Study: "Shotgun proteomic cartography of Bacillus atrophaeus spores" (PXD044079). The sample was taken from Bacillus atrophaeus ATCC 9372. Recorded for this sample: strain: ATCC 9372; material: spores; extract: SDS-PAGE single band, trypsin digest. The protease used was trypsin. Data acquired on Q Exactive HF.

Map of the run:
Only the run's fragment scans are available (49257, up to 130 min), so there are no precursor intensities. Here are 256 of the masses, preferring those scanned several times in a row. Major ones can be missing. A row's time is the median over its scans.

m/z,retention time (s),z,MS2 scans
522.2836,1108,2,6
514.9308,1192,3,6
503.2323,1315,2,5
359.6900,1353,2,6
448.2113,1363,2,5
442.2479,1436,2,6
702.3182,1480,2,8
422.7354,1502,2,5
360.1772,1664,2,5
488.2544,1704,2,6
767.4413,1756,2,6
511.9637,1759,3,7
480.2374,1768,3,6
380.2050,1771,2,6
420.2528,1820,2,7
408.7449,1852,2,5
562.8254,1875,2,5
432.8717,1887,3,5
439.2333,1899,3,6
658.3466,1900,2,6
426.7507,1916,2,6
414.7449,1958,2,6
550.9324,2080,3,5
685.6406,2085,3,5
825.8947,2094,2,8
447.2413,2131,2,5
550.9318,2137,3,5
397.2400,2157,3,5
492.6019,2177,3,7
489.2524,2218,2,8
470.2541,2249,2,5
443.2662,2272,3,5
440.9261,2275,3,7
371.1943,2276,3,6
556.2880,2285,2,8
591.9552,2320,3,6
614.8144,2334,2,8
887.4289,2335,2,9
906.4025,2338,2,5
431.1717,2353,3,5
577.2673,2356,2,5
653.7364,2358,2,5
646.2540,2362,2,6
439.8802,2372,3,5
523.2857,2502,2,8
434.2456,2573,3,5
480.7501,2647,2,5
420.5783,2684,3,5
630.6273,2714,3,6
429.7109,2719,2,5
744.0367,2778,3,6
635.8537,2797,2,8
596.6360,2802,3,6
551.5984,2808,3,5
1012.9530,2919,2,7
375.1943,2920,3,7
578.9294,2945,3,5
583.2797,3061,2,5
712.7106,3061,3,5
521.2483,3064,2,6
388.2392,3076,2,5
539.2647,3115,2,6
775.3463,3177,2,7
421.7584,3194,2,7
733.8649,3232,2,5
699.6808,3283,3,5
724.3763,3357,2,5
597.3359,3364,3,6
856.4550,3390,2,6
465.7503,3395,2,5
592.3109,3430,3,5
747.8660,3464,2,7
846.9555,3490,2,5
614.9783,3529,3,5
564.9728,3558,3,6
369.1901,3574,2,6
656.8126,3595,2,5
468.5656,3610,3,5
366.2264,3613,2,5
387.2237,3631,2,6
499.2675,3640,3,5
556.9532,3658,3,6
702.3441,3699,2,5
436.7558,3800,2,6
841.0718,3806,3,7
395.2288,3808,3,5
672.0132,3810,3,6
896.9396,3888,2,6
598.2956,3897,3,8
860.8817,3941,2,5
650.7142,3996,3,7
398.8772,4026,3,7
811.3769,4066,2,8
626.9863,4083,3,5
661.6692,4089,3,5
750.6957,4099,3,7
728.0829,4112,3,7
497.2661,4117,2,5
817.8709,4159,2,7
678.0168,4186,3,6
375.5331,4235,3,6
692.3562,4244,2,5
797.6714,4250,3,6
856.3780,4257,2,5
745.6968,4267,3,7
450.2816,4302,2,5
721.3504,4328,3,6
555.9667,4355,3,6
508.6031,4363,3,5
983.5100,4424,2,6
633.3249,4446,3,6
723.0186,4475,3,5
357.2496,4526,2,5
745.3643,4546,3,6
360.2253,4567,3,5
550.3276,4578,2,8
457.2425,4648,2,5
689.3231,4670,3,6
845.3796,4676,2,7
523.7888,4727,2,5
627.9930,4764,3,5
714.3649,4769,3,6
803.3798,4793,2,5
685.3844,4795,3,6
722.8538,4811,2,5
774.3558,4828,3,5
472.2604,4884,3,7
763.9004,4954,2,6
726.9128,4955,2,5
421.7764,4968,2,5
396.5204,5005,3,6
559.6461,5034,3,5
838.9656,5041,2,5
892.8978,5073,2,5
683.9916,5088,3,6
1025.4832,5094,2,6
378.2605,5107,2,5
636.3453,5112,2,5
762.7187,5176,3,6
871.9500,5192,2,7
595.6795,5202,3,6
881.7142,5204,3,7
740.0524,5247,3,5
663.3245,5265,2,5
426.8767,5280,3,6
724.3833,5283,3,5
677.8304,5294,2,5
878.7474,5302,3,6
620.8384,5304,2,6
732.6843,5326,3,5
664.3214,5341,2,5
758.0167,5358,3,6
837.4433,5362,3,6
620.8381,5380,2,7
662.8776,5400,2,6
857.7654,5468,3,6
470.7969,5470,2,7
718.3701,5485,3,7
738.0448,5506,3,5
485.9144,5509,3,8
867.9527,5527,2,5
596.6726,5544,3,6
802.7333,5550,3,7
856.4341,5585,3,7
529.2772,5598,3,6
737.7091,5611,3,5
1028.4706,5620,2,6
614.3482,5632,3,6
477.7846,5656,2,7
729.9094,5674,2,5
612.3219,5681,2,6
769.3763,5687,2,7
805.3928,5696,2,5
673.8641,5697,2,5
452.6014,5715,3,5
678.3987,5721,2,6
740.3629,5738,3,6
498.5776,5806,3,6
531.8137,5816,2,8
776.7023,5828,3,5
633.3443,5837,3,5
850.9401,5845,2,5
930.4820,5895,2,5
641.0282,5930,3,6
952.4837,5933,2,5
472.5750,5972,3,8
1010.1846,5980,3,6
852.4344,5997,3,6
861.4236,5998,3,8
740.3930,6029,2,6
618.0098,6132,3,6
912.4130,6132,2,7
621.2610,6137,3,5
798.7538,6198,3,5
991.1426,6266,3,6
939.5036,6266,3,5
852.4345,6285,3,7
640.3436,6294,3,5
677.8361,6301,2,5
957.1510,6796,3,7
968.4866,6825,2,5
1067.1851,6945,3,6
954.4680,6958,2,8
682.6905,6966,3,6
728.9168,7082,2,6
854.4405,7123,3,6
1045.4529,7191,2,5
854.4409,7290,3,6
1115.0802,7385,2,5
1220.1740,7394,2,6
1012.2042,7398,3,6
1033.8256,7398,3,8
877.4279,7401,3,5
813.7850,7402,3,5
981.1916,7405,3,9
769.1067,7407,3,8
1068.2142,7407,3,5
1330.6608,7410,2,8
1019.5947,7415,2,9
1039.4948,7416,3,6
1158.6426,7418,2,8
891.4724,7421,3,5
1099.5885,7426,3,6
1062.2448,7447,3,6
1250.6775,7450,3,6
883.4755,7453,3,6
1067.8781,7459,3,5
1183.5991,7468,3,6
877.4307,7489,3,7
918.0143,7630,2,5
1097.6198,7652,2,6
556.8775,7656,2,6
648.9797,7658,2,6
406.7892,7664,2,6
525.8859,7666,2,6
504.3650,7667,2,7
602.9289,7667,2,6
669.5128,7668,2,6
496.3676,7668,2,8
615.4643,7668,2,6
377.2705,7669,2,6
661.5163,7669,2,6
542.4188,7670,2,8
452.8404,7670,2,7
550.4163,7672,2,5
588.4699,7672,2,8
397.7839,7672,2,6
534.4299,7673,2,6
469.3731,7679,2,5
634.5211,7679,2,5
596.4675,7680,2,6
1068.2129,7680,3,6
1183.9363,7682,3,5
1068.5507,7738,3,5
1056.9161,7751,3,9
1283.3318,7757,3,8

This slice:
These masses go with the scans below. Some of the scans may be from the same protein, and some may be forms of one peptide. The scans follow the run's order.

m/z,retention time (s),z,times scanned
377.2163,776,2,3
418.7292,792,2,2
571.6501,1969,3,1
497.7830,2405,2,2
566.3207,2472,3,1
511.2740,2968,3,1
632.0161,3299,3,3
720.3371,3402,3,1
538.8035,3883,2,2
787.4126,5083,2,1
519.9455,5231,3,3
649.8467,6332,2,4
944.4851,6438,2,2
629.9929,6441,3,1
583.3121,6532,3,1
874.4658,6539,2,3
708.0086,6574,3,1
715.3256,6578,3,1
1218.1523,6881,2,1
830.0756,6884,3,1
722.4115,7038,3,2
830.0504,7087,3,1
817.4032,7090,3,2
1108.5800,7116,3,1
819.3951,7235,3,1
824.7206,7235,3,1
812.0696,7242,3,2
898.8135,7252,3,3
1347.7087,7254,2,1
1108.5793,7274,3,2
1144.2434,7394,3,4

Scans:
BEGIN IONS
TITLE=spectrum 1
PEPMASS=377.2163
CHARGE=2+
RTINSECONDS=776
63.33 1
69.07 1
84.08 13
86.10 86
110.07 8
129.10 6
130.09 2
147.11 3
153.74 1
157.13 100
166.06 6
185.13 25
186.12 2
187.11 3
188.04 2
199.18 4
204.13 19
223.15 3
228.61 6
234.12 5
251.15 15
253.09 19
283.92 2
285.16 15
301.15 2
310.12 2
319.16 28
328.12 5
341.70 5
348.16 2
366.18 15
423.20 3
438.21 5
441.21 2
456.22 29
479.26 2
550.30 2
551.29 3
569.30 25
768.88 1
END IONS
Candidate: AIIHDGK, secure
Protein: Oxidoreductase (BATR1942_07305, A0ABN3Z8R7)
Peak labels:
  147.11 y1
  204.13 y2
  319.16 y3
  456.22 y4
  228.61 y4^2+
  569.30 y5
  285.16 y5^2+
  341.70 y6^2+
  185.13 b2
  550.30 b5
  129.10 y1-18
  130.09 y1-17
  186.12 y2-18
  187.11 y2-17
  301.15 y3-18
  438.21 y4-18
  551.29 y5-18
  157.13 a2
  223.15 IH-28 internal
  251.15 IH internal
  253.09 HD internal
  310.12 HDG internal
  366.18 IHD internal
  423.20 IHDG internal
  84.08 imm K-17
  86.10 imm L/I
  110.07 imm H

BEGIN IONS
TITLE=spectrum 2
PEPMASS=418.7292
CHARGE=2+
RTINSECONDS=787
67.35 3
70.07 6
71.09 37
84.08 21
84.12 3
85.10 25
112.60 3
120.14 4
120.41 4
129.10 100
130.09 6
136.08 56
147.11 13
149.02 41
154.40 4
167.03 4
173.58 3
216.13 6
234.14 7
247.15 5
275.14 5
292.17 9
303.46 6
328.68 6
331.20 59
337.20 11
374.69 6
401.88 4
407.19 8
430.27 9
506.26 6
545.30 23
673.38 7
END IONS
Candidate: YKDVPSK, secure
Protein: Oxidoreductase (BATR1942_07305, A0ABN3Z8R7)
Peak labels:
  147.11 y1
  234.14 y2
  331.20 y3
  430.27 y4
  545.30 y5
  673.38 y6
  337.20 y6^2+
  292.17 b2
  407.19 b3
  506.26 b4
  129.10 y1-18
  130.09 y1-17
  216.13 y2-18
  328.68 y6-17^2+
  275.14 b2-17
  70.07 imm P
  84.08 imm K-17
  136.08 imm Y

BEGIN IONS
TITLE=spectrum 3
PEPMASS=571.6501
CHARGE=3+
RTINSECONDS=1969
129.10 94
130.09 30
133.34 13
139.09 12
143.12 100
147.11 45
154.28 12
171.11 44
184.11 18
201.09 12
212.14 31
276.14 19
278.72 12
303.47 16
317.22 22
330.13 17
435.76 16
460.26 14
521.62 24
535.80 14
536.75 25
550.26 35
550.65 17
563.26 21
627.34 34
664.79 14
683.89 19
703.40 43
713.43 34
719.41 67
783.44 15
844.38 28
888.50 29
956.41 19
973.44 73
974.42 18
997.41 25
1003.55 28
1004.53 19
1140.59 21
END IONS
Candidate: M(ox)KAIIHDGKSGIEGLK, secure
Protein: Oxidoreductase (BATR1942_07305, A0ABN3Z8R7)
Peak labels:
  147.11 y1
  317.22 y3
  703.40 y7
  888.50 y9
  1003.55 y10
  1140.59 y11
  627.34 y12^2+
  683.89 y13^2+
  719.41 y14^2+
  783.44 y15^2+
  276.14 b2
  460.26 b4
  129.10 y1-18
  130.09 y1-17
  212.14 b2-64

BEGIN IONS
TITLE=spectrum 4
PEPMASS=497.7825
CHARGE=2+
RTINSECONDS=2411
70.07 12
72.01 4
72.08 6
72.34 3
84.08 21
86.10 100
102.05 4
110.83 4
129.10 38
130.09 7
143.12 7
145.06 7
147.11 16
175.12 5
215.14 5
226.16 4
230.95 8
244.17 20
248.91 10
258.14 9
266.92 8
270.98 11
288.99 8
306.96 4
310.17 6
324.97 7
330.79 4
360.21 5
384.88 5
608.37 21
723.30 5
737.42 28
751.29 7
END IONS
Candidate: SGIEGLKYK, secure
Protein: Oxidoreductase (BATR1942_07305, A0ABN3Z8R7)
Peak labels:
  147.11 y1
  310.17 y2
  608.37 y5
  737.42 y6
  145.06 b2
  258.14 b3
  129.10 y1-18
  130.09 y1-17
  360.21 y6-18^2+
  84.08 imm K-17
  86.10 imm L/I
  102.05 imm E

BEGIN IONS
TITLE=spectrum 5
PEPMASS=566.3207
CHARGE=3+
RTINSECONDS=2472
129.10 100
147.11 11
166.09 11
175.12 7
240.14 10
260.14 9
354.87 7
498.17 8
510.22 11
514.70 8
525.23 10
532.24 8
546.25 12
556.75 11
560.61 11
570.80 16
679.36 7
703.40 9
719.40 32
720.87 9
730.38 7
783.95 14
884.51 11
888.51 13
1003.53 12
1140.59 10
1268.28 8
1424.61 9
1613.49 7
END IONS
Against scan 3, this peptide measures about 15.99 Da lighter. Shared peaks include scan 3's y1, y7, y9, y10, y11 and y14^2+. Shifted by that mass: that scan's b2 to 260.14.
Candidate: MKAIIHDGKSGIEGLK, probable
Protein: Oxidoreductase (BATR1942_07305, A0ABN3Z8R7)
Peak labels:
  147.11 y1
  703.40 y7
  888.51 y9
  1003.53 y10
  1140.59 y11
  570.80 y11^2+
  719.40 y14^2+
  260.14 b2
  129.10 y1-18

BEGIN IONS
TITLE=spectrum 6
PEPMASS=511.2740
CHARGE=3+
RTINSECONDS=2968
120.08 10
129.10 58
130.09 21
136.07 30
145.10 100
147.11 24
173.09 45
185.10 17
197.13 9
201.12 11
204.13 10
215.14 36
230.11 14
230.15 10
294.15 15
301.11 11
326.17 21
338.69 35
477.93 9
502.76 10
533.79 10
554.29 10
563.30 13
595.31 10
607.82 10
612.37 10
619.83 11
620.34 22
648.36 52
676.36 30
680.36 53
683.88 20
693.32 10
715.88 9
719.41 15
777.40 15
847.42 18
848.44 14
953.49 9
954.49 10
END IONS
Candidate: TAGLNHRDLFLM(ox)K, secure
Protein: Oxidoreductase (BATR1942_07305, A0ABN3Z8R7)
Peak labels:
  147.11 y1
  294.15 y2
  554.29 y4
  595.31 y9^2+
  680.36 y11^2+
  715.88 y12^2+
  173.09 b2
  230.11 b3
  563.30 b10^2+
  619.83 b11^2+
  129.10 y1-18
  130.09 y1-17
  230.15 y2-64
  648.36 y11-64^2+
  683.88 y12-64^2+
  847.42 b8-18
  145.10 a2
  120.08 imm F

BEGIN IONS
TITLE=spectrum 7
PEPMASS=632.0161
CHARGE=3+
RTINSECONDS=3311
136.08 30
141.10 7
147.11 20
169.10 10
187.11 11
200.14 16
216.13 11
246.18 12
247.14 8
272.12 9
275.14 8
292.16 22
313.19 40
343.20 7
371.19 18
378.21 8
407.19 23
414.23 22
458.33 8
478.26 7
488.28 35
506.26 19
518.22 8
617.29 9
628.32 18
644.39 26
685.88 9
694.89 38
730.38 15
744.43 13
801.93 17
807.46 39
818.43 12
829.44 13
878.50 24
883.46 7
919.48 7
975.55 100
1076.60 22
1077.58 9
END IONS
Against scan 2, the neutral mass is about 1057.58 Da heavier. The peaks in common include that scan's b2, b3, b4 and y1.
Candidate: YKDVPSKTPAYGEVLVK, secure
Protein: Oxidoreductase (BATR1942_07305, A0ABN3Z8R7)
Peak labels:
  147.11 y1
  246.18 y2
  458.33 y4
  644.39 y6
  807.46 y7
  878.50 y8
  975.55 y9
  488.28 y9^2+
  1076.60 y10
  694.89 y13^2+
  744.43 y14^2+
  801.93 y15^2+
  292.16 b2
  407.19 b3
  506.26 b4
  818.43 b7
  919.48 b8
  685.88 y13-18^2+
  275.14 b2-17
  478.26 a4
  141.10 PA-28 internal
  169.10 PA internal
  216.13 SK internal
  313.19 PSK internal
  343.20 KDV internal
  414.23 PSKT internal
  518.22 PAYGE internal
  617.29 PAYGEV internal
  136.08 imm Y

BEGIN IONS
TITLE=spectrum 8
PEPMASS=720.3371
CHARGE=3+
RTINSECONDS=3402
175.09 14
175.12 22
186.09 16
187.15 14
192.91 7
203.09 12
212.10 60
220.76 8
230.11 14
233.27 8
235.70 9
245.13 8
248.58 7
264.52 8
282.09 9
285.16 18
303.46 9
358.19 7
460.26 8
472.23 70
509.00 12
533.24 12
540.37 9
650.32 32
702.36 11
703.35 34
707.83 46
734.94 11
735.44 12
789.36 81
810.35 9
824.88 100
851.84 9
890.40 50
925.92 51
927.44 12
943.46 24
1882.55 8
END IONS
Candidate: not identified

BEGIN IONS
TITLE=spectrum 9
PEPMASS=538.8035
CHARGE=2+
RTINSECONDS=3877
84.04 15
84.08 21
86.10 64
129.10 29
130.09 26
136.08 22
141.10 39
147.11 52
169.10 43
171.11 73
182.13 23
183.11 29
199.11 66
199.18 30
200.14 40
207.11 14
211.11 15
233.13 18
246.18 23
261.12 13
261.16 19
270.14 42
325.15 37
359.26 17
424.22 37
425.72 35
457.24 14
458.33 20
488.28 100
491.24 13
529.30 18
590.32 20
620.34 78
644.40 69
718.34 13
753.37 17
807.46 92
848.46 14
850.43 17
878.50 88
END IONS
Against scan 7, this peptide measures about 817.43 Da lighter. Recurring here: scan 7's y1, y2, y4, y6, y7, y8 and y9^2+.
Candidate: TPAYGEVLVK, secure
Protein: Oxidoreductase (BATR1942_07305, A0ABN3Z8R7)
Peak labels:
  147.11 y1
  246.18 y2
  359.26 y3
  458.33 y4
  644.40 y6
  807.46 y7
  878.50 y8
  488.28 y9^2+
  199.11 b2
  270.14 b3
  718.34 b7
  129.10 y1-18
  130.09 y1-17
  171.11 a2
  141.10 PA-28 internal
  169.10 PA internal
  84.04 imm E-18
  84.08 imm K-17
  86.10 imm L/I
  136.08 imm Y

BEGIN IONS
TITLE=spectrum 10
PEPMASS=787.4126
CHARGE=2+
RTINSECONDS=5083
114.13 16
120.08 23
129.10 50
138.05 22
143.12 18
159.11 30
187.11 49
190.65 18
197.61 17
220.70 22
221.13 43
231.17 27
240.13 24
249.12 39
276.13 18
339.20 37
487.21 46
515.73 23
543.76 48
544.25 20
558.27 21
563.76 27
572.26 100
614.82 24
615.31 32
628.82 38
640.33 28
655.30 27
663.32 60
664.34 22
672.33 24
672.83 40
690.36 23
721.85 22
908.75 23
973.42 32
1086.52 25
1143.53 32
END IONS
Candidate: M(ox)KHGGQFGNIGLSVI, secure
Protein: Oxidoreductase (BATR1942_07305, A0ABN3Z8R7)
Peak labels:
  231.17 y2
  276.13 b2
  655.30 b6
  973.42 b9
  487.21 b9^2+
  1086.52 b10
  543.76 b10^2+
  1143.53 b11
  572.26 b11^2+
  628.82 b12^2+
  672.33 b13^2+
  721.85 b14^2+
  563.76 b11-17^2+
  663.32 b13-18^2+
  159.11 SV-28 internal
  187.11 SV internal
  120.08 imm F

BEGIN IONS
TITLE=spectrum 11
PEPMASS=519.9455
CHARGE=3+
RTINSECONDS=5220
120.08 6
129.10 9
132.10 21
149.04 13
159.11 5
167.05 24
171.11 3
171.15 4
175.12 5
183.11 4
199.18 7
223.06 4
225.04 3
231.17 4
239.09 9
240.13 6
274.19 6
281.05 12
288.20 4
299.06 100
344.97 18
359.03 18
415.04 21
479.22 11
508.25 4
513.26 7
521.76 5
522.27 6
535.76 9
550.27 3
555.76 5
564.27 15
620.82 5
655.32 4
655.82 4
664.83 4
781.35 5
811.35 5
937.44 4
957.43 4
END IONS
Relative to scan 10, this peptide measures about 16.00 Da lighter. The peaks in common include that scan's y2. Moved by the same mass, divided by the ion's charge: scan 10's b9 to 957.43, b9^2+ to 479.22, b10^2+ to 535.76, b11^2+ to 564.27, b12^2+ to 620.82.
Candidate: MKHGGQFGNIGLSVI, probable
Protein: Oxidoreductase (BATR1942_07305, A0ABN3Z8R7)
Peak labels:
  132.10 y1
  231.17 y2
  957.43 b9
  479.22 b9^2+
  535.76 b10^2+
  564.27 b11^2+
  620.82 b12^2+
  555.76 b11-17^2+
  655.32 b13-18^2+
  655.82 b13-17^2+
  120.08 imm F

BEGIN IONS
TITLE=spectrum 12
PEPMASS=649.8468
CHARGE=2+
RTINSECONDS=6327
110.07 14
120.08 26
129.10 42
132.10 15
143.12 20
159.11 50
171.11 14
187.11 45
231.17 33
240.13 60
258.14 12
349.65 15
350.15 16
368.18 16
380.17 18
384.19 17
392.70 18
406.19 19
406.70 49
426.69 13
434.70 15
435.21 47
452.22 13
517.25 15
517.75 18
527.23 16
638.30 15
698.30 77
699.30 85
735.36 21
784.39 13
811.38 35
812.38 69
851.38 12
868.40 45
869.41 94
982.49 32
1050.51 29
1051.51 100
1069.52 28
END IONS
Compared with scan 11, the neutral mass is about 259.14 Da lighter. Recurring here: that scan's y1 and y2. Moved by the same mass, divided by the ion's charge: that scan's b9 to 698.30 (b7 here), b9^2+ to 349.65 (b7^2+ here), b10^2+ to 406.19 (b8^2+ here), b11^2+ to 434.70 (b9^2+ here).
Candidate: HGGQFGNIGLSVI, secure
Protein: Oxidoreductase (BATR1942_07305, A0ABN3Z8R7)
Peak labels:
  132.10 y1
  231.17 y2
  380.17 b4
  527.23 b5
  698.30 b7
  349.65 b7^2+
  811.38 b8
  406.19 b8^2+
  868.40 b9
  434.70 b9^2+
  851.38 b9-17
  1050.51 b11-18
  240.13 GLS-18 internal
  258.14 GLS internal
  110.07 imm H
  120.08 imm F

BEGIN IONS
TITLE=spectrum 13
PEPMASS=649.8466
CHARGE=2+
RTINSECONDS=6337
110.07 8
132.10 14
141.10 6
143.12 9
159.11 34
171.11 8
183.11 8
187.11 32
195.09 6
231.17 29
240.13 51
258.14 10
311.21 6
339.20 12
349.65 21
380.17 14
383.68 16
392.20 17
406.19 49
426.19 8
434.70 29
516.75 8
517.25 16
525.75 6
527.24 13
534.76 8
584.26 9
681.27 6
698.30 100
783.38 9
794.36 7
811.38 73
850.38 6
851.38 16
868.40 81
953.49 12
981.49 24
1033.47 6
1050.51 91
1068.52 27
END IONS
The same precursor as scan 12 and at about the same time. Shared peaks include scan 12's b7, b7^2+, b8, b8^2+, b9, b9^2+, y1 and y2.
Candidate: HGGQFGNIGLSVI, secure
Protein: Oxidoreductase (BATR1942_07305, A0ABN3Z8R7)
Peak labels:
  132.10 y1
  231.17 y2
  195.09 b2
  380.17 b4
  527.24 b5
  584.26 b6
  698.30 b7
  349.65 b7^2+
  811.38 b8
  406.19 b8^2+
  868.40 b9
  434.70 b9^2+
  981.49 b10
  1068.52 b11
  534.76 b11^2+
  681.27 b7-17
  794.36 b8-17
  851.38 b9-17
  426.19 b9-17^2+
  1050.51 b11-18
  525.75 b11-18^2+
  953.49 a10
  143.12 IG-28 internal
  159.11 SV-28 internal
  171.11 IG internal
  187.11 SV internal
  240.13 GLS-18 internal
  258.14 GLS internal
  110.07 imm H

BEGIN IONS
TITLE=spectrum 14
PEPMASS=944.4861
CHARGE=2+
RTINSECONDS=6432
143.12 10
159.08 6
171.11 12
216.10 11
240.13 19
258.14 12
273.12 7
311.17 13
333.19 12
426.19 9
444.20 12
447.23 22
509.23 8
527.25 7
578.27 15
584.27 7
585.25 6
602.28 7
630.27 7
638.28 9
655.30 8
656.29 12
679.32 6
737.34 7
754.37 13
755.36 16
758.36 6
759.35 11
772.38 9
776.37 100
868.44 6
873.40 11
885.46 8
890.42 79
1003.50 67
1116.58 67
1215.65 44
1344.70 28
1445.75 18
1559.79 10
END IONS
Candidate: GLSANTEVIINPTMNWK, secure
Protein: Oxidoreductase (BATR1942_07305, A0ABN3Z8R7)
Peak labels:
  333.19 y2
  447.23 y3
  578.27 y4
  679.32 y5
  776.37 y6
  890.42 y7
  1003.50 y8
  1116.58 y9
  1215.65 y10
  1344.70 y11
  1445.75 y12
  1559.79 y13
  171.11 b2
  258.14 b3
  772.38 b8
  885.46 b9
  758.36 y6-18
  759.35 y6-17
  873.40 y7-17
  240.13 b3-18
  311.17 b4-18
  527.25 b6-17
  655.30 b7-18
  656.29 b7-17
  754.37 b8-18
  755.36 b8-17
  868.44 b9-17
  143.12 a2
  159.08 SA internal
  216.10 NT internal
  273.12 SAN internal
  630.27 PTMNW internal

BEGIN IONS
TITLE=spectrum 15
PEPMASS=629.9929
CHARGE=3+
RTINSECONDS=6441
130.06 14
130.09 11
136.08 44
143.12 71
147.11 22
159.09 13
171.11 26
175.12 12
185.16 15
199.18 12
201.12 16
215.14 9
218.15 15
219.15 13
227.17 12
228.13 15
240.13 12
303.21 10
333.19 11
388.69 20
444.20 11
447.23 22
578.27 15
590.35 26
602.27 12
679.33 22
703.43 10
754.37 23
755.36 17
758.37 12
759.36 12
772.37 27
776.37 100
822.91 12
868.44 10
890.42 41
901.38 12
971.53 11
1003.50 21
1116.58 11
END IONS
The same neutral mass as scan 14, in a different charge state and at about the same time. The peaks in common include that scan's y2, y3, y4, y5, y6, y7, y8 and y9.
Candidate: GLSANTEVIINPTMNWK, secure
Protein: Oxidoreductase (BATR1942_07305, A0ABN3Z8R7)
Peak labels:
  147.11 y1
  333.19 y2
  447.23 y3
  578.27 y4
  679.33 y5
  776.37 y6
  388.69 y6^2+
  890.42 y7
  1003.50 y8
  1116.58 y9
  171.11 b2
  130.09 y1-17
  758.37 y6-18
  240.13 b3-18
  754.37 b8-18
  755.36 b8-17
  868.44 b9-17
  143.12 a2
  199.18 II-28 internal
  201.12 LS internal
  227.17 II internal
  228.13 IN internal
  159.09 imm W

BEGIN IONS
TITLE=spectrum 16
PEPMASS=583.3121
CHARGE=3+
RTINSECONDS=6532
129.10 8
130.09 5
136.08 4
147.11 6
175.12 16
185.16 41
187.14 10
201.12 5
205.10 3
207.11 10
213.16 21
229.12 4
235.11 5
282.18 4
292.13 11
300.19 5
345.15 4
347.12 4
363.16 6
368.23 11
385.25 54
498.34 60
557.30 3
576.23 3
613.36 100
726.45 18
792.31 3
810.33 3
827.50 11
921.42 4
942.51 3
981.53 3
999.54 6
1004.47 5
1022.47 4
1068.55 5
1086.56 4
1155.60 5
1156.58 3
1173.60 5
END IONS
Candidate: IVSFGASSGDTIDIPLR, secure
Protein: Oxidoreductase (BATR1942_07305, A0ABN3Z8R7)
Peak labels:
  175.12 y1
  385.25 y3
  498.34 y4
  613.36 y5
  726.45 y6
  827.50 y7
  942.51 y8
  999.54 y9
  1086.56 y10
  1173.60 y11
  213.16 b2
  300.19 b3
  921.42 b10
  1022.47 b11
  368.23 y3-17
  981.53 y9-18
  1068.55 y10-18
  1155.60 y11-18
  1156.58 y11-17
  282.18 b3-18
  557.30 b6-18
  1004.47 b11-18
  185.16 a2
  201.12 ID-28 internal
  205.10 FG internal
  207.11 SF-28 internal
  229.12 ID internal
  235.11 SF internal
  292.13 SFG internal
  347.12 SSGD internal
  363.16 SFGA internal

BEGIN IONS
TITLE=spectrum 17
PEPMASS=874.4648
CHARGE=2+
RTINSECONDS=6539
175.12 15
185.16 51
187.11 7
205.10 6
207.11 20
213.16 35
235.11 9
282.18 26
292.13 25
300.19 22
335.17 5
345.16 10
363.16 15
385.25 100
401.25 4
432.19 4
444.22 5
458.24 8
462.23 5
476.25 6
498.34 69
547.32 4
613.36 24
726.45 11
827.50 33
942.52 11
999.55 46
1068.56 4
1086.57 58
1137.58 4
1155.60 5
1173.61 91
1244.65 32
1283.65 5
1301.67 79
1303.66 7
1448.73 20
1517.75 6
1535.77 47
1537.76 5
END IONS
Same neutral mass as scan 16, at another charge and at about the same time. Recurring here: that scan's y4, y5, y6, y7, y8, y9, y10 and y11.
Candidate: IVSFGASSGDTIDIPLR, secure
Protein: Oxidoreductase (BATR1942_07305, A0ABN3Z8R7)
Peak labels:
  175.12 y1
  385.25 y3
  498.34 y4
  613.36 y5
  726.45 y6
  827.50 y7
  942.52 y8
  999.55 y9
  1086.57 y10
  1173.61 y11
  1244.65 y12
  1301.67 y13
  1448.73 y14
  1535.77 y15
  213.16 b2
  300.19 b3
  1068.56 y10-18
  1155.60 y11-18
  1283.65 y13-18
  1517.75 y15-18
  282.18 b3-18
  185.16 a2
  187.11 VS internal
  205.10 FG internal
  207.11 SF-28 internal
  235.11 SF internal
  292.13 SFG internal
  363.16 SFGA internal

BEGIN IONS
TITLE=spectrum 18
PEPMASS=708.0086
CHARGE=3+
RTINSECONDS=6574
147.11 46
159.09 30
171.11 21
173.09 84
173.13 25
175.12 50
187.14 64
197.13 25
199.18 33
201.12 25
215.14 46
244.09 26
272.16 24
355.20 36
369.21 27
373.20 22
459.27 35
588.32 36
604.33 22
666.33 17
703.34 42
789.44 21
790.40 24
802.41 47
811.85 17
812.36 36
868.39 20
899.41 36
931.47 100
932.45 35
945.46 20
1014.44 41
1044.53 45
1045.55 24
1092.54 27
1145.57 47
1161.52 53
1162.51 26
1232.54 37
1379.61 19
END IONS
Candidate: TALTIGADFAFDSYGDW(ox)KK, favoured
Protein: Oxidoreductase (BATR1942_07305, A0ABN3Z8R7), if the peptide is right
Peak labels:
  147.11 y1
  899.41 y7
  1014.44 y8
  1161.52 y9
  1232.54 y10
  1379.61 y11
  811.85 y14^2+
  868.39 y15^2+
  173.09 b2
  459.27 y3-18
  369.21 b4-18
  244.09 GAD internal
  272.16 TIG internal
  159.09 imm W

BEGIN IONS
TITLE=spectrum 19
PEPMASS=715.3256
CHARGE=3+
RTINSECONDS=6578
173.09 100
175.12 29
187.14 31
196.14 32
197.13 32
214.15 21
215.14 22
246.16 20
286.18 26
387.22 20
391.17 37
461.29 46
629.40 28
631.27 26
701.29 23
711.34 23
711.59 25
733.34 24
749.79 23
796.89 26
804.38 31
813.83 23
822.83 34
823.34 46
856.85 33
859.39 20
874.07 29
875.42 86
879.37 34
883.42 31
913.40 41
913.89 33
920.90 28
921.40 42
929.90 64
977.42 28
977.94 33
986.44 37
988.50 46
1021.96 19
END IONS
Candidate: TALTIGADFAFDSYGDWKK plus a calcium ion in place of two protons (+37.947 Da), site not determined, uncertain
Protein: Oxidoreductase (BATR1942_07305, A0ABN3Z8R7), if the peptide is right
Peak labels:
  461.29 y3
  883.42 y7
  822.83 y14^2+
  879.37 y15^2+
  929.90 y16^2+
  986.44 y17^2+
  1021.96 y18^2+
  173.09 b2
  286.18 b3
  387.22 b4
  749.79 y12-18^2+
  813.83 y14-18^2+
  920.90 y16-18^2+
  921.40 y16-17^2+
  977.94 y17-17^2+
  187.14 LT-28 internal
  197.13 LT-18 internal
  215.14 LT internal
  823.34 y14^2+ M+1

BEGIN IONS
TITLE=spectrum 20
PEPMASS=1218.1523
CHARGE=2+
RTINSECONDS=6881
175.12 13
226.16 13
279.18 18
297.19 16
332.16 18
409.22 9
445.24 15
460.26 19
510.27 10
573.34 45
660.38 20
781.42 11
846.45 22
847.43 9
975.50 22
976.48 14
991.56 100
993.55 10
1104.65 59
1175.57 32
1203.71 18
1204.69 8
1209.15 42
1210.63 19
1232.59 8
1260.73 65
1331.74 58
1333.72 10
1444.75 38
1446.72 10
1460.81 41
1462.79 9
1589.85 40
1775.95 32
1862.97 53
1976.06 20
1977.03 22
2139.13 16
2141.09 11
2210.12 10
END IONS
Candidate: KPAYLSWEEAGVLPLSALTAYR, secure
Protein: Oxidoreductase (BATR1942_07305, A0ABN3Z8R7)
Peak labels:
  175.12 y1
  409.22 y3
  510.27 y4
  781.42 y7
  991.56 y9
  1104.65 y10
  1203.71 y11
  1260.73 y12
  1460.81 y14
  1589.85 y15
  1775.95 y16
  1862.97 y17
  1976.06 y18
  2139.13 y19
  2210.12 y20
  226.16 b2
  297.19 b3
  460.26 b4
  573.34 b5
  660.38 b6
  846.45 b7
  975.50 b8
  1175.57 b10
  1232.59 b11
  1444.75 b13
  279.18 b3-18
  1209.15 parent-18^2+
  332.16 PAY internal
  445.24 PAYL internal

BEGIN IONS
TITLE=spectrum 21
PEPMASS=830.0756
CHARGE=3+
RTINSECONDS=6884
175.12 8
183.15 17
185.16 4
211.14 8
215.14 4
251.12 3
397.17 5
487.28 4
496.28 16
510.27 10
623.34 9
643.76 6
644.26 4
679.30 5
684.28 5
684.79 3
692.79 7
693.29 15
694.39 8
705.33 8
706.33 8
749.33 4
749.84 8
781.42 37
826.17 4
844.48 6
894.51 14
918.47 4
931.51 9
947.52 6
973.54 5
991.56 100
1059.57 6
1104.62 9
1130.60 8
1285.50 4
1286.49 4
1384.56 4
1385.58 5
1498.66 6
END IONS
Candidate: KPAYLSWEEAGVLPLSALTAYR plus an iron(III) ion in place of three protons (+52.911 Da), site not determined, uncertain
Protein: Oxidoreductase (BATR1942_07305, A0ABN3Z8R7), if the peptide is right
Peak labels:
  175.12 y1
  510.27 y4
  623.34 y5
  694.39 y6
  781.42 y7
  894.51 y8
  991.56 y9
  496.28 y9^2+
  1285.50 b11
  1384.56 b12
  692.79 b12^2+
  749.33 b13^2+
  973.54 y9-18
  487.28 y9-18^2+
  684.28 b12-17^2+
  183.15 LP-28 internal
  211.14 LP internal
  215.14 LT internal

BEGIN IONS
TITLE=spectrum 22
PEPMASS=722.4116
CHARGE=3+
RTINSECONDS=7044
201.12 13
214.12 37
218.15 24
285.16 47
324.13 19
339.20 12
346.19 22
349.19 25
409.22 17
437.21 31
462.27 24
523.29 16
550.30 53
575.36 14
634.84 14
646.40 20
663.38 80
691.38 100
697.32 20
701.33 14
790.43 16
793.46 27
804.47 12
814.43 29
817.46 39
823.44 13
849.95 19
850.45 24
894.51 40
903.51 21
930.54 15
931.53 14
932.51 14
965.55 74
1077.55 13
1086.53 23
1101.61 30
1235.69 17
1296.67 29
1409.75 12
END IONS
Candidate: GEHIIIPGIGGGVATFALLMAK, secure
Protein: Oxidoreductase (BATR1942_07305, A0ABN3Z8R7)
Peak labels:
  218.15 y2
  349.19 y3
  462.27 y4
  575.36 y5
  646.40 y6
  793.46 y7
  894.51 y8
  965.55 y9
  1235.69 y13
  324.13 b3
  437.21 b4
  550.30 b5
  663.38 b6
  817.46 b8
  930.54 b9
  1101.61 b12
  201.12 y2-17
  409.22 a4
  214.12 GGV internal
  285.16 GIGG internal

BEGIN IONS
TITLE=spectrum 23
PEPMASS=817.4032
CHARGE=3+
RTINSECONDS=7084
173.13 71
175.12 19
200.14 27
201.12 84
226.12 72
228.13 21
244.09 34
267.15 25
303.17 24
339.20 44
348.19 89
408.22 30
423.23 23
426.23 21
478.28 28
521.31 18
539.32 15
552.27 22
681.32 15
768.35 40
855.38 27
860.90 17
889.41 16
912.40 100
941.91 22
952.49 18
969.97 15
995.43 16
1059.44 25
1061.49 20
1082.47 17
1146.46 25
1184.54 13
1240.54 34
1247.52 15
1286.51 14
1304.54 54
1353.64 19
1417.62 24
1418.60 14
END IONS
Candidate: SLFFPQISILGTSM(ox)GSSEEFTR, secure
Protein: Oxidoreductase (BATR1942_07305, A0ABN3Z8R7)
Peak labels:
  175.12 y1
  423.23 y3
  552.27 y4
  681.32 y5
  768.35 y6
  855.38 y7
  912.40 y8
  1059.44 y9
  1146.46 y10
  1247.52 y11
  1304.54 y12
  1417.62 y13
  201.12 b2
  348.19 b3
  995.43 y9-64
  1082.47 y10-64
  1240.54 y12-64
  1286.51 y12-18
  969.97 y18-17^2+
  173.13 a2
  226.12 PQ internal
  339.20 PQI internal
  408.22 LFF internal
  426.23 PQIS internal
  539.32 PQISI internal

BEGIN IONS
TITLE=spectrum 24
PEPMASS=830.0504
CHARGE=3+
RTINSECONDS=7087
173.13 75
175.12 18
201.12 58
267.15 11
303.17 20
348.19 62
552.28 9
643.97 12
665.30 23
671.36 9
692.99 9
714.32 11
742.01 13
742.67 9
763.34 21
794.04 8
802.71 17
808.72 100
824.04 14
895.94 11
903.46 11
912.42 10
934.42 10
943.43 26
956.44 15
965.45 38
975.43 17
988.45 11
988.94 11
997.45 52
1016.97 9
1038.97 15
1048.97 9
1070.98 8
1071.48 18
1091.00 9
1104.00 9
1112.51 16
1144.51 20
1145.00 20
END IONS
Candidate: SLFFPQISILGTSM(ox)GSSEEFTR with a calcium ion in place of two protons (+37.947 Da) (unlocalised), uncertain
Protein: Oxidoreductase (BATR1942_07305, A0ABN3Z8R7), if the peptide is right
Peak labels:
  175.12 y1
  552.28 y4
  997.45 y18^2+
  1070.98 y19^2+
  714.32 y19^3+
  1144.51 y20^2+
  763.34 y20^3+
  201.12 b2
  348.19 b3
  965.45 y18-64^2+
  988.45 y18-18^2+
  988.94 y18-17^2+
  1038.97 y19-64^2+
  1112.51 y20-64^2+
  903.46 b8-17
  173.13 a2
  808.72 parent-64^3+
  1071.48 y19^2+ M+1

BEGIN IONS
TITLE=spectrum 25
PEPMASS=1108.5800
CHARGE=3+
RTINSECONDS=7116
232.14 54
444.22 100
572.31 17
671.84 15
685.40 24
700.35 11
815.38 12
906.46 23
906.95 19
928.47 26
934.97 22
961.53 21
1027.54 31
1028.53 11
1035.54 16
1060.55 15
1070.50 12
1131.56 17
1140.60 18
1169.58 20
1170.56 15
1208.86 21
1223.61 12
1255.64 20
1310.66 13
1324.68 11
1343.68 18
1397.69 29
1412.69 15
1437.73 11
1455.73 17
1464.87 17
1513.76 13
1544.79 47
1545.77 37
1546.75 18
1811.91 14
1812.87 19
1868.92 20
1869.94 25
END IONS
Candidate: SLNGEKADIVLDSIGPAVFSSYFEVLKPN(deam)GR, secure
Protein: Oxidoreductase (BATR1942_07305, A0ABN3Z8R7)
Peak labels:
  232.14 y2
  444.22 y4
  572.31 y5
  685.40 y6
  1060.55 y9
  1223.61 y10
  1310.66 y11
  1397.69 y12
  1544.79 y13
  1811.91 y16
  906.46 y16^2+
  1868.92 y17
  934.97 y17^2+
  700.35 b7
  815.38 b8
  928.47 b9
  1027.54 b10
  1140.60 b11
  1255.64 b12
  671.84 b13^2+
  1455.73 b14
  1324.68 b13-18
  1437.73 b14-18

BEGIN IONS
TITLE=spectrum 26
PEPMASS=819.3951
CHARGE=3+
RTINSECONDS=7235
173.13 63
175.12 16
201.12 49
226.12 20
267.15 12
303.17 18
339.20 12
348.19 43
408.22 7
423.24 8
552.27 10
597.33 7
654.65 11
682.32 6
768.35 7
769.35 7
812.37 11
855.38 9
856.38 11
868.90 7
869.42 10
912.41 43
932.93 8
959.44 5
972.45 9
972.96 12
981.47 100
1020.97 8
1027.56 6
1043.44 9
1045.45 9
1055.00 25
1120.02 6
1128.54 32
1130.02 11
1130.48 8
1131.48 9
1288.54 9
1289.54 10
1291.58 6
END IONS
Candidate: not identified

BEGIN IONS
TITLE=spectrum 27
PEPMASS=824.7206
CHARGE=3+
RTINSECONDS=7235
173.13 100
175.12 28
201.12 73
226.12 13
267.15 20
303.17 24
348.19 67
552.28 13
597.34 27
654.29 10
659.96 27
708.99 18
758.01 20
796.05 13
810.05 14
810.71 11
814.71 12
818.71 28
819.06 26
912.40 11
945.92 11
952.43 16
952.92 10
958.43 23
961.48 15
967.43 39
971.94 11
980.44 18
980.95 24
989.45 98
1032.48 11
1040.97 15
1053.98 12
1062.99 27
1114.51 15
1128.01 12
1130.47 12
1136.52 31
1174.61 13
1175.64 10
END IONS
Candidate: unknown

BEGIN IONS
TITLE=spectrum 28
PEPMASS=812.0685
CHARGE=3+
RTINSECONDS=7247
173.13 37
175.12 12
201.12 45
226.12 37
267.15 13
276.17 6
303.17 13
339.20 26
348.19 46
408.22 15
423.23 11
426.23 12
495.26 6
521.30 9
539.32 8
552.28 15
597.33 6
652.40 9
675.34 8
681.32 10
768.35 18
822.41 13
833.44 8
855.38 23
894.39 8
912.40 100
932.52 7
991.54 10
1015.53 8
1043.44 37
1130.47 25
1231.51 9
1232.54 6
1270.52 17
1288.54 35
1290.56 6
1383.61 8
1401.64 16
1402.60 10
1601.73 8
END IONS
Against scan 23, the neutral mass is about 16.00 Da lighter. Recurring here: that scan's b3, y1, y3, y4, y5, y6, y7 and y8. Shifted by that mass: that scan's y9 to 1043.44, y10 to 1130.47, y12 to 1288.54, y13 to 1401.64.
Candidate: SLFFPQISILGTSMGSSEEFTR, secure
Protein: Oxidoreductase (BATR1942_07305, A0ABN3Z8R7)
Peak labels:
  175.12 y1
  276.17 y2
  423.23 y3
  552.28 y4
  681.32 y5
  768.35 y6
  855.38 y7
  912.40 y8
  1043.44 y9
  1130.47 y10
  1288.54 y12
  1401.64 y13
  1601.73 y15
  201.12 b2
  348.19 b3
  495.26 b4
  894.39 y8-18
  1270.52 y12-18
  1383.61 y13-18
  173.13 a2
  226.12 PQ internal
  339.20 PQI internal
  426.23 PQIS internal
  539.32 PQISI internal
  652.40 PQISIL internal

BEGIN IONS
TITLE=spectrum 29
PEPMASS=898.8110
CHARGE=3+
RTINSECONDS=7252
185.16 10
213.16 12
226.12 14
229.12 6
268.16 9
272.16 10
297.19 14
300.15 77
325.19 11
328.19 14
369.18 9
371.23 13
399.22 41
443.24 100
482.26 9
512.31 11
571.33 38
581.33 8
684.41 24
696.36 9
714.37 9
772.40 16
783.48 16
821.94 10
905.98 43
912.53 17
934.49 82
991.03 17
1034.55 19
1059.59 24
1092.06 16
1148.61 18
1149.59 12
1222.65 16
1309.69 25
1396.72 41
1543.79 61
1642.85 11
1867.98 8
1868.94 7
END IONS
Candidate: ADIVLDSIGPAVFSSYFEVLKPNGR, secure
Protein: Oxidoreductase (BATR1942_07305, A0ABN3Z8R7)
Peak labels:
  443.24 y4
  571.33 y5
  684.41 y6
  783.48 y7
  912.53 y8
  1059.59 y9
  1222.65 y10
  1309.69 y11
  1396.72 y12
  1543.79 y13
  772.40 y13^2+
  1642.85 y14
  821.94 y14^2+
  905.98 y16^2+
  1867.98 y17
  934.49 y17^2+
  991.03 y18^2+
  1034.55 y19^2+
  1092.06 y20^2+
  1148.61 y21^2+
  300.15 b3
  399.22 b4
  512.31 b5
  714.37 b7
  696.36 b7-18
  272.16 a3
  371.23 a4
  185.16 IV-28 internal
  213.16 IV internal
  226.12 GPA internal
  229.12 DI internal
  268.16 IGP internal
  325.19 GPAV internal
  328.19 DIV internal

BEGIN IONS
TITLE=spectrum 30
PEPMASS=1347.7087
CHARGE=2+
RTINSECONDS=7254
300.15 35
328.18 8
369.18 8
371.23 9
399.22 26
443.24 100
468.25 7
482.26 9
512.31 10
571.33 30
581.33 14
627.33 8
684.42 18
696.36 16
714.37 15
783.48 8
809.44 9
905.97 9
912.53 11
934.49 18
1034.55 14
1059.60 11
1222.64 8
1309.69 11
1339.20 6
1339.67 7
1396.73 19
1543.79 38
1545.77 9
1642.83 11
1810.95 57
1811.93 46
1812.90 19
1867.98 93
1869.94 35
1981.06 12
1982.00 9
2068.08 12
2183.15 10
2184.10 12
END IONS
Same neutral mass as scan 29, at another charge and at about the same time. Shared peaks include scan 29's y11, y12, y13, y14, y16^2+, y17, y17^2+ and y19^2+.
Candidate: ADIVLDSIGPAVFSSYFEVLKPNGR, secure
Protein: Oxidoreductase (BATR1942_07305, A0ABN3Z8R7)
Peak labels:
  443.24 y4
  571.33 y5
  684.42 y6
  783.48 y7
  912.53 y8
  1059.60 y9
  1222.64 y10
  1309.69 y11
  1396.73 y12
  1543.79 y13
  1642.83 y14
  1810.95 y16
  905.97 y16^2+
  1867.98 y17
  934.49 y17^2+
  1981.06 y18
  2068.08 y19
  1034.55 y19^2+
  2183.15 y20
  300.15 b3
  399.22 b4
  512.31 b5
  627.33 b6
  714.37 b7
  696.36 b7-18
  809.44 b8-18
  371.23 a4
  1339.20 parent-17^2+
  328.18 DIV internal

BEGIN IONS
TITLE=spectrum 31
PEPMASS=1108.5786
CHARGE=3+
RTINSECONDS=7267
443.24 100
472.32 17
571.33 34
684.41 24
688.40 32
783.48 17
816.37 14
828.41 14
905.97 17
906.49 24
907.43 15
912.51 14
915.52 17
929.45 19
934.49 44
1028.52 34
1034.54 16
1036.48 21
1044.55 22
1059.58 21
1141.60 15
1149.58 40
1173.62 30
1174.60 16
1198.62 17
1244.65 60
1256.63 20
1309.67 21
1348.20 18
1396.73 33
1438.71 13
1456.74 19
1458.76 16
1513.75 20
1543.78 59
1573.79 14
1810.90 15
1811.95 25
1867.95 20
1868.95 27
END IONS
Against scan 29, the neutral mass is about 629.30 Da heavier. Recurring here: scan 29's y9, y11, y12, y13, y16^2+, y17, y17^2+ and y19^2+. Shifted by that mass: that scan's b3 to 929.45 (b9 here), b4 to 1028.52 (b10 here), b5 to 1141.60 (b11 here).
Candidate: SLN(deam)GEKADIVLDSIGPAVFSSYFEVLKPNGR, favoured
Protein: Oxidoreductase (BATR1942_07305, A0ABN3Z8R7), if the peptide is right
Peak labels:
  443.24 y4
  571.33 y5
  684.41 y6
  783.48 y7
  912.51 y8
  1059.58 y9
  1309.67 y11
  1396.73 y12
  1543.78 y13
  905.97 y16^2+
  1867.95 y17
  934.49 y17^2+
  1034.54 y19^2+
  816.37 b8
  929.45 b9
  1028.52 b10
  1141.60 b11
  1256.63 b12
  1456.74 b14
  1513.75 b15
  1438.71 b14-18
  1868.95 y17 M+1

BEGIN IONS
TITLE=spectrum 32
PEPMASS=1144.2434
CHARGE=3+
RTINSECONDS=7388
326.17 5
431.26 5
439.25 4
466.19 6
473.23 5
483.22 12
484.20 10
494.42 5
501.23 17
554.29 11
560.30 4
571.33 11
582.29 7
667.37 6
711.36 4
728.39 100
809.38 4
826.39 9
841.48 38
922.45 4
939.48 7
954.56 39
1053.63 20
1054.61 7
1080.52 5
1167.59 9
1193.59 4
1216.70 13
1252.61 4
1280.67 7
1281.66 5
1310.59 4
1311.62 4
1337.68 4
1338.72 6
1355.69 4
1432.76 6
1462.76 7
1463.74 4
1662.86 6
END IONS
Candidate: SADNLPEVLDILGGPSDGTFSEYVIIPAENAVK, probable
Protein: Oxidoreductase (BATR1942_07305, A0ABN3Z8R7)
Peak labels:
  431.26 y4
  560.30 y5
  728.39 y7
  841.48 y8
  954.56 y9
  1053.63 y10
  1216.70 y11
  1432.76 y13
  501.23 b5
  826.39 b8
  939.48 b9
  1167.59 b11
  1280.67 b12
  1337.68 b13
  711.36 y7-17
  1662.86 y15-18
  483.22 b5-18
  484.20 b5-17
  809.38 b8-17
  922.45 b9-17
  473.23 a5
  326.17 PEV internal
  439.25 LPEV internal
  554.29 PEVLD internal
  582.29 PAENAV internal

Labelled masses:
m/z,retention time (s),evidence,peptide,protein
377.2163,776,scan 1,AIIHDGK,Oxidoreductase (A0ABN3Z8R7)
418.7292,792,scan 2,YKDVPSK,Oxidoreductase (A0ABN3Z8R7)
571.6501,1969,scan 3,M(ox)KAIIHDGKSGIEGLK,Oxidoreductase (A0ABN3Z8R7)
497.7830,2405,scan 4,SGIEGLKYK,Oxidoreductase (A0ABN3Z8R7)
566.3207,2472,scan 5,MKAIIHDGKSGIEGLK,Oxidoreductase (A0ABN3Z8R7)
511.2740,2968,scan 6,TAGLNHRDLFLM(ox)K,Oxidoreductase (A0ABN3Z8R7)
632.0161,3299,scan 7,YKDVPSKTPAYGEVLVK,Oxidoreductase (A0ABN3Z8R7)
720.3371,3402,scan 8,unknown,-
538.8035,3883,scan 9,TPAYGEVLVK,Oxidoreductase (A0ABN3Z8R7)
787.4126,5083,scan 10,M(ox)KHGGQFGNIGLSVI,Oxidoreductase (A0ABN3Z8R7)
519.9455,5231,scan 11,MKHGGQFGNIGLSVI,Oxidoreductase (A0ABN3Z8R7)
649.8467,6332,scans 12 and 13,HGGQFGNIGLSVI,Oxidoreductase (A0ABN3Z8R7)
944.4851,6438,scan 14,GLSANTEVIINPTMNWK,Oxidoreductase (A0ABN3Z8R7)
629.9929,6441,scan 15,GLSANTEVIINPTMNWK,Oxidoreductase (A0ABN3Z8R7)
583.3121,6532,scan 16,IVSFGASSGDTIDIPLR,Oxidoreductase (A0ABN3Z8R7)
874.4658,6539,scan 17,IVSFGASSGDTIDIPLR,Oxidoreductase (A0ABN3Z8R7)
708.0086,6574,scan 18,TALTIGADFAFDSYGDW(ox)KK (uncertain),"Oxidoreductase (A0ABN3Z8R7), if the peptide is right"
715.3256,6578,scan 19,TALTIGADFAFDSYGDWKK + a calcium ion in place of two protons (+37.947 Da) (site open) (only a guess),"Oxidoreductase (A0ABN3Z8R7), if the peptide is right"
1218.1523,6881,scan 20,KPAYLSWEEAGVLPLSALTAYR,Oxidoreductase (A0ABN3Z8R7)
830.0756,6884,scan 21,KPAYLSWEEAGVLPLSALTAYR + an iron(III) ion in place of three protons (+52.911 Da) (site open) (only a guess),"Oxidoreductase (A0ABN3Z8R7), if the peptide is right"
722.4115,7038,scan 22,GEHIIIPGIGGGVATFALLMAK,Oxidoreductase (A0ABN3Z8R7)
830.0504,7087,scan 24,SLFFPQISILGTSM(ox)GSSEEFTR with a calcium ion in place of two protons (+37.947 Da); the site is not settled (only a guess),"Oxidoreductase (A0ABN3Z8R7), if the peptide is right"
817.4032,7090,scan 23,SLFFPQISILGTSM(ox)GSSEEFTR,Oxidoreductase (A0ABN3Z8R7)
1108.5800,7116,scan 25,SLNGEKADIVLDSIGPAVFSSYFEVLKPN(deam)GR,Oxidoreductase (A0ABN3Z8R7)
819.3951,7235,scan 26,unknown,-
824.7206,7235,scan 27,unknown,-
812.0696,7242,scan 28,SLFFPQISILGTSMGSSEEFTR,Oxidoreductase (A0ABN3Z8R7)
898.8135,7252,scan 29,ADIVLDSIGPAVFSSYFEVLKPNGR,Oxidoreductase (A0ABN3Z8R7)
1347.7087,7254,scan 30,ADIVLDSIGPAVFSSYFEVLKPNGR,Oxidoreductase (A0ABN3Z8R7)
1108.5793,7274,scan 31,SLN(deam)GEKADIVLDSIGPAVFSSYFEVLKPNGR (uncertain),"Oxidoreductase (A0ABN3Z8R7), if the peptide is right"
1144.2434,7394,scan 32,SADNLPEVLDILGGPSDGTFSEYVIIPAENAVK,Oxidoreductase (A0ABN3Z8R7)

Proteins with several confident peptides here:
- Scans 1, 2, 3, 4, 5, 6, 7, 9, 10, 11, 12, 13, 14, 15, 16, 17, 20, 22, 23, 25, 28, 29, 30 and 32: 17 peptides of Oxidoreductase (BATR1942_07305, A0ABN3Z8R7). These scans cover residues 1-33, 36-48, 76-147, 158-179, 216-285 and 315-329 of its 329 residues. Scans 18, 19, 21, 24 and 31 may belong here too.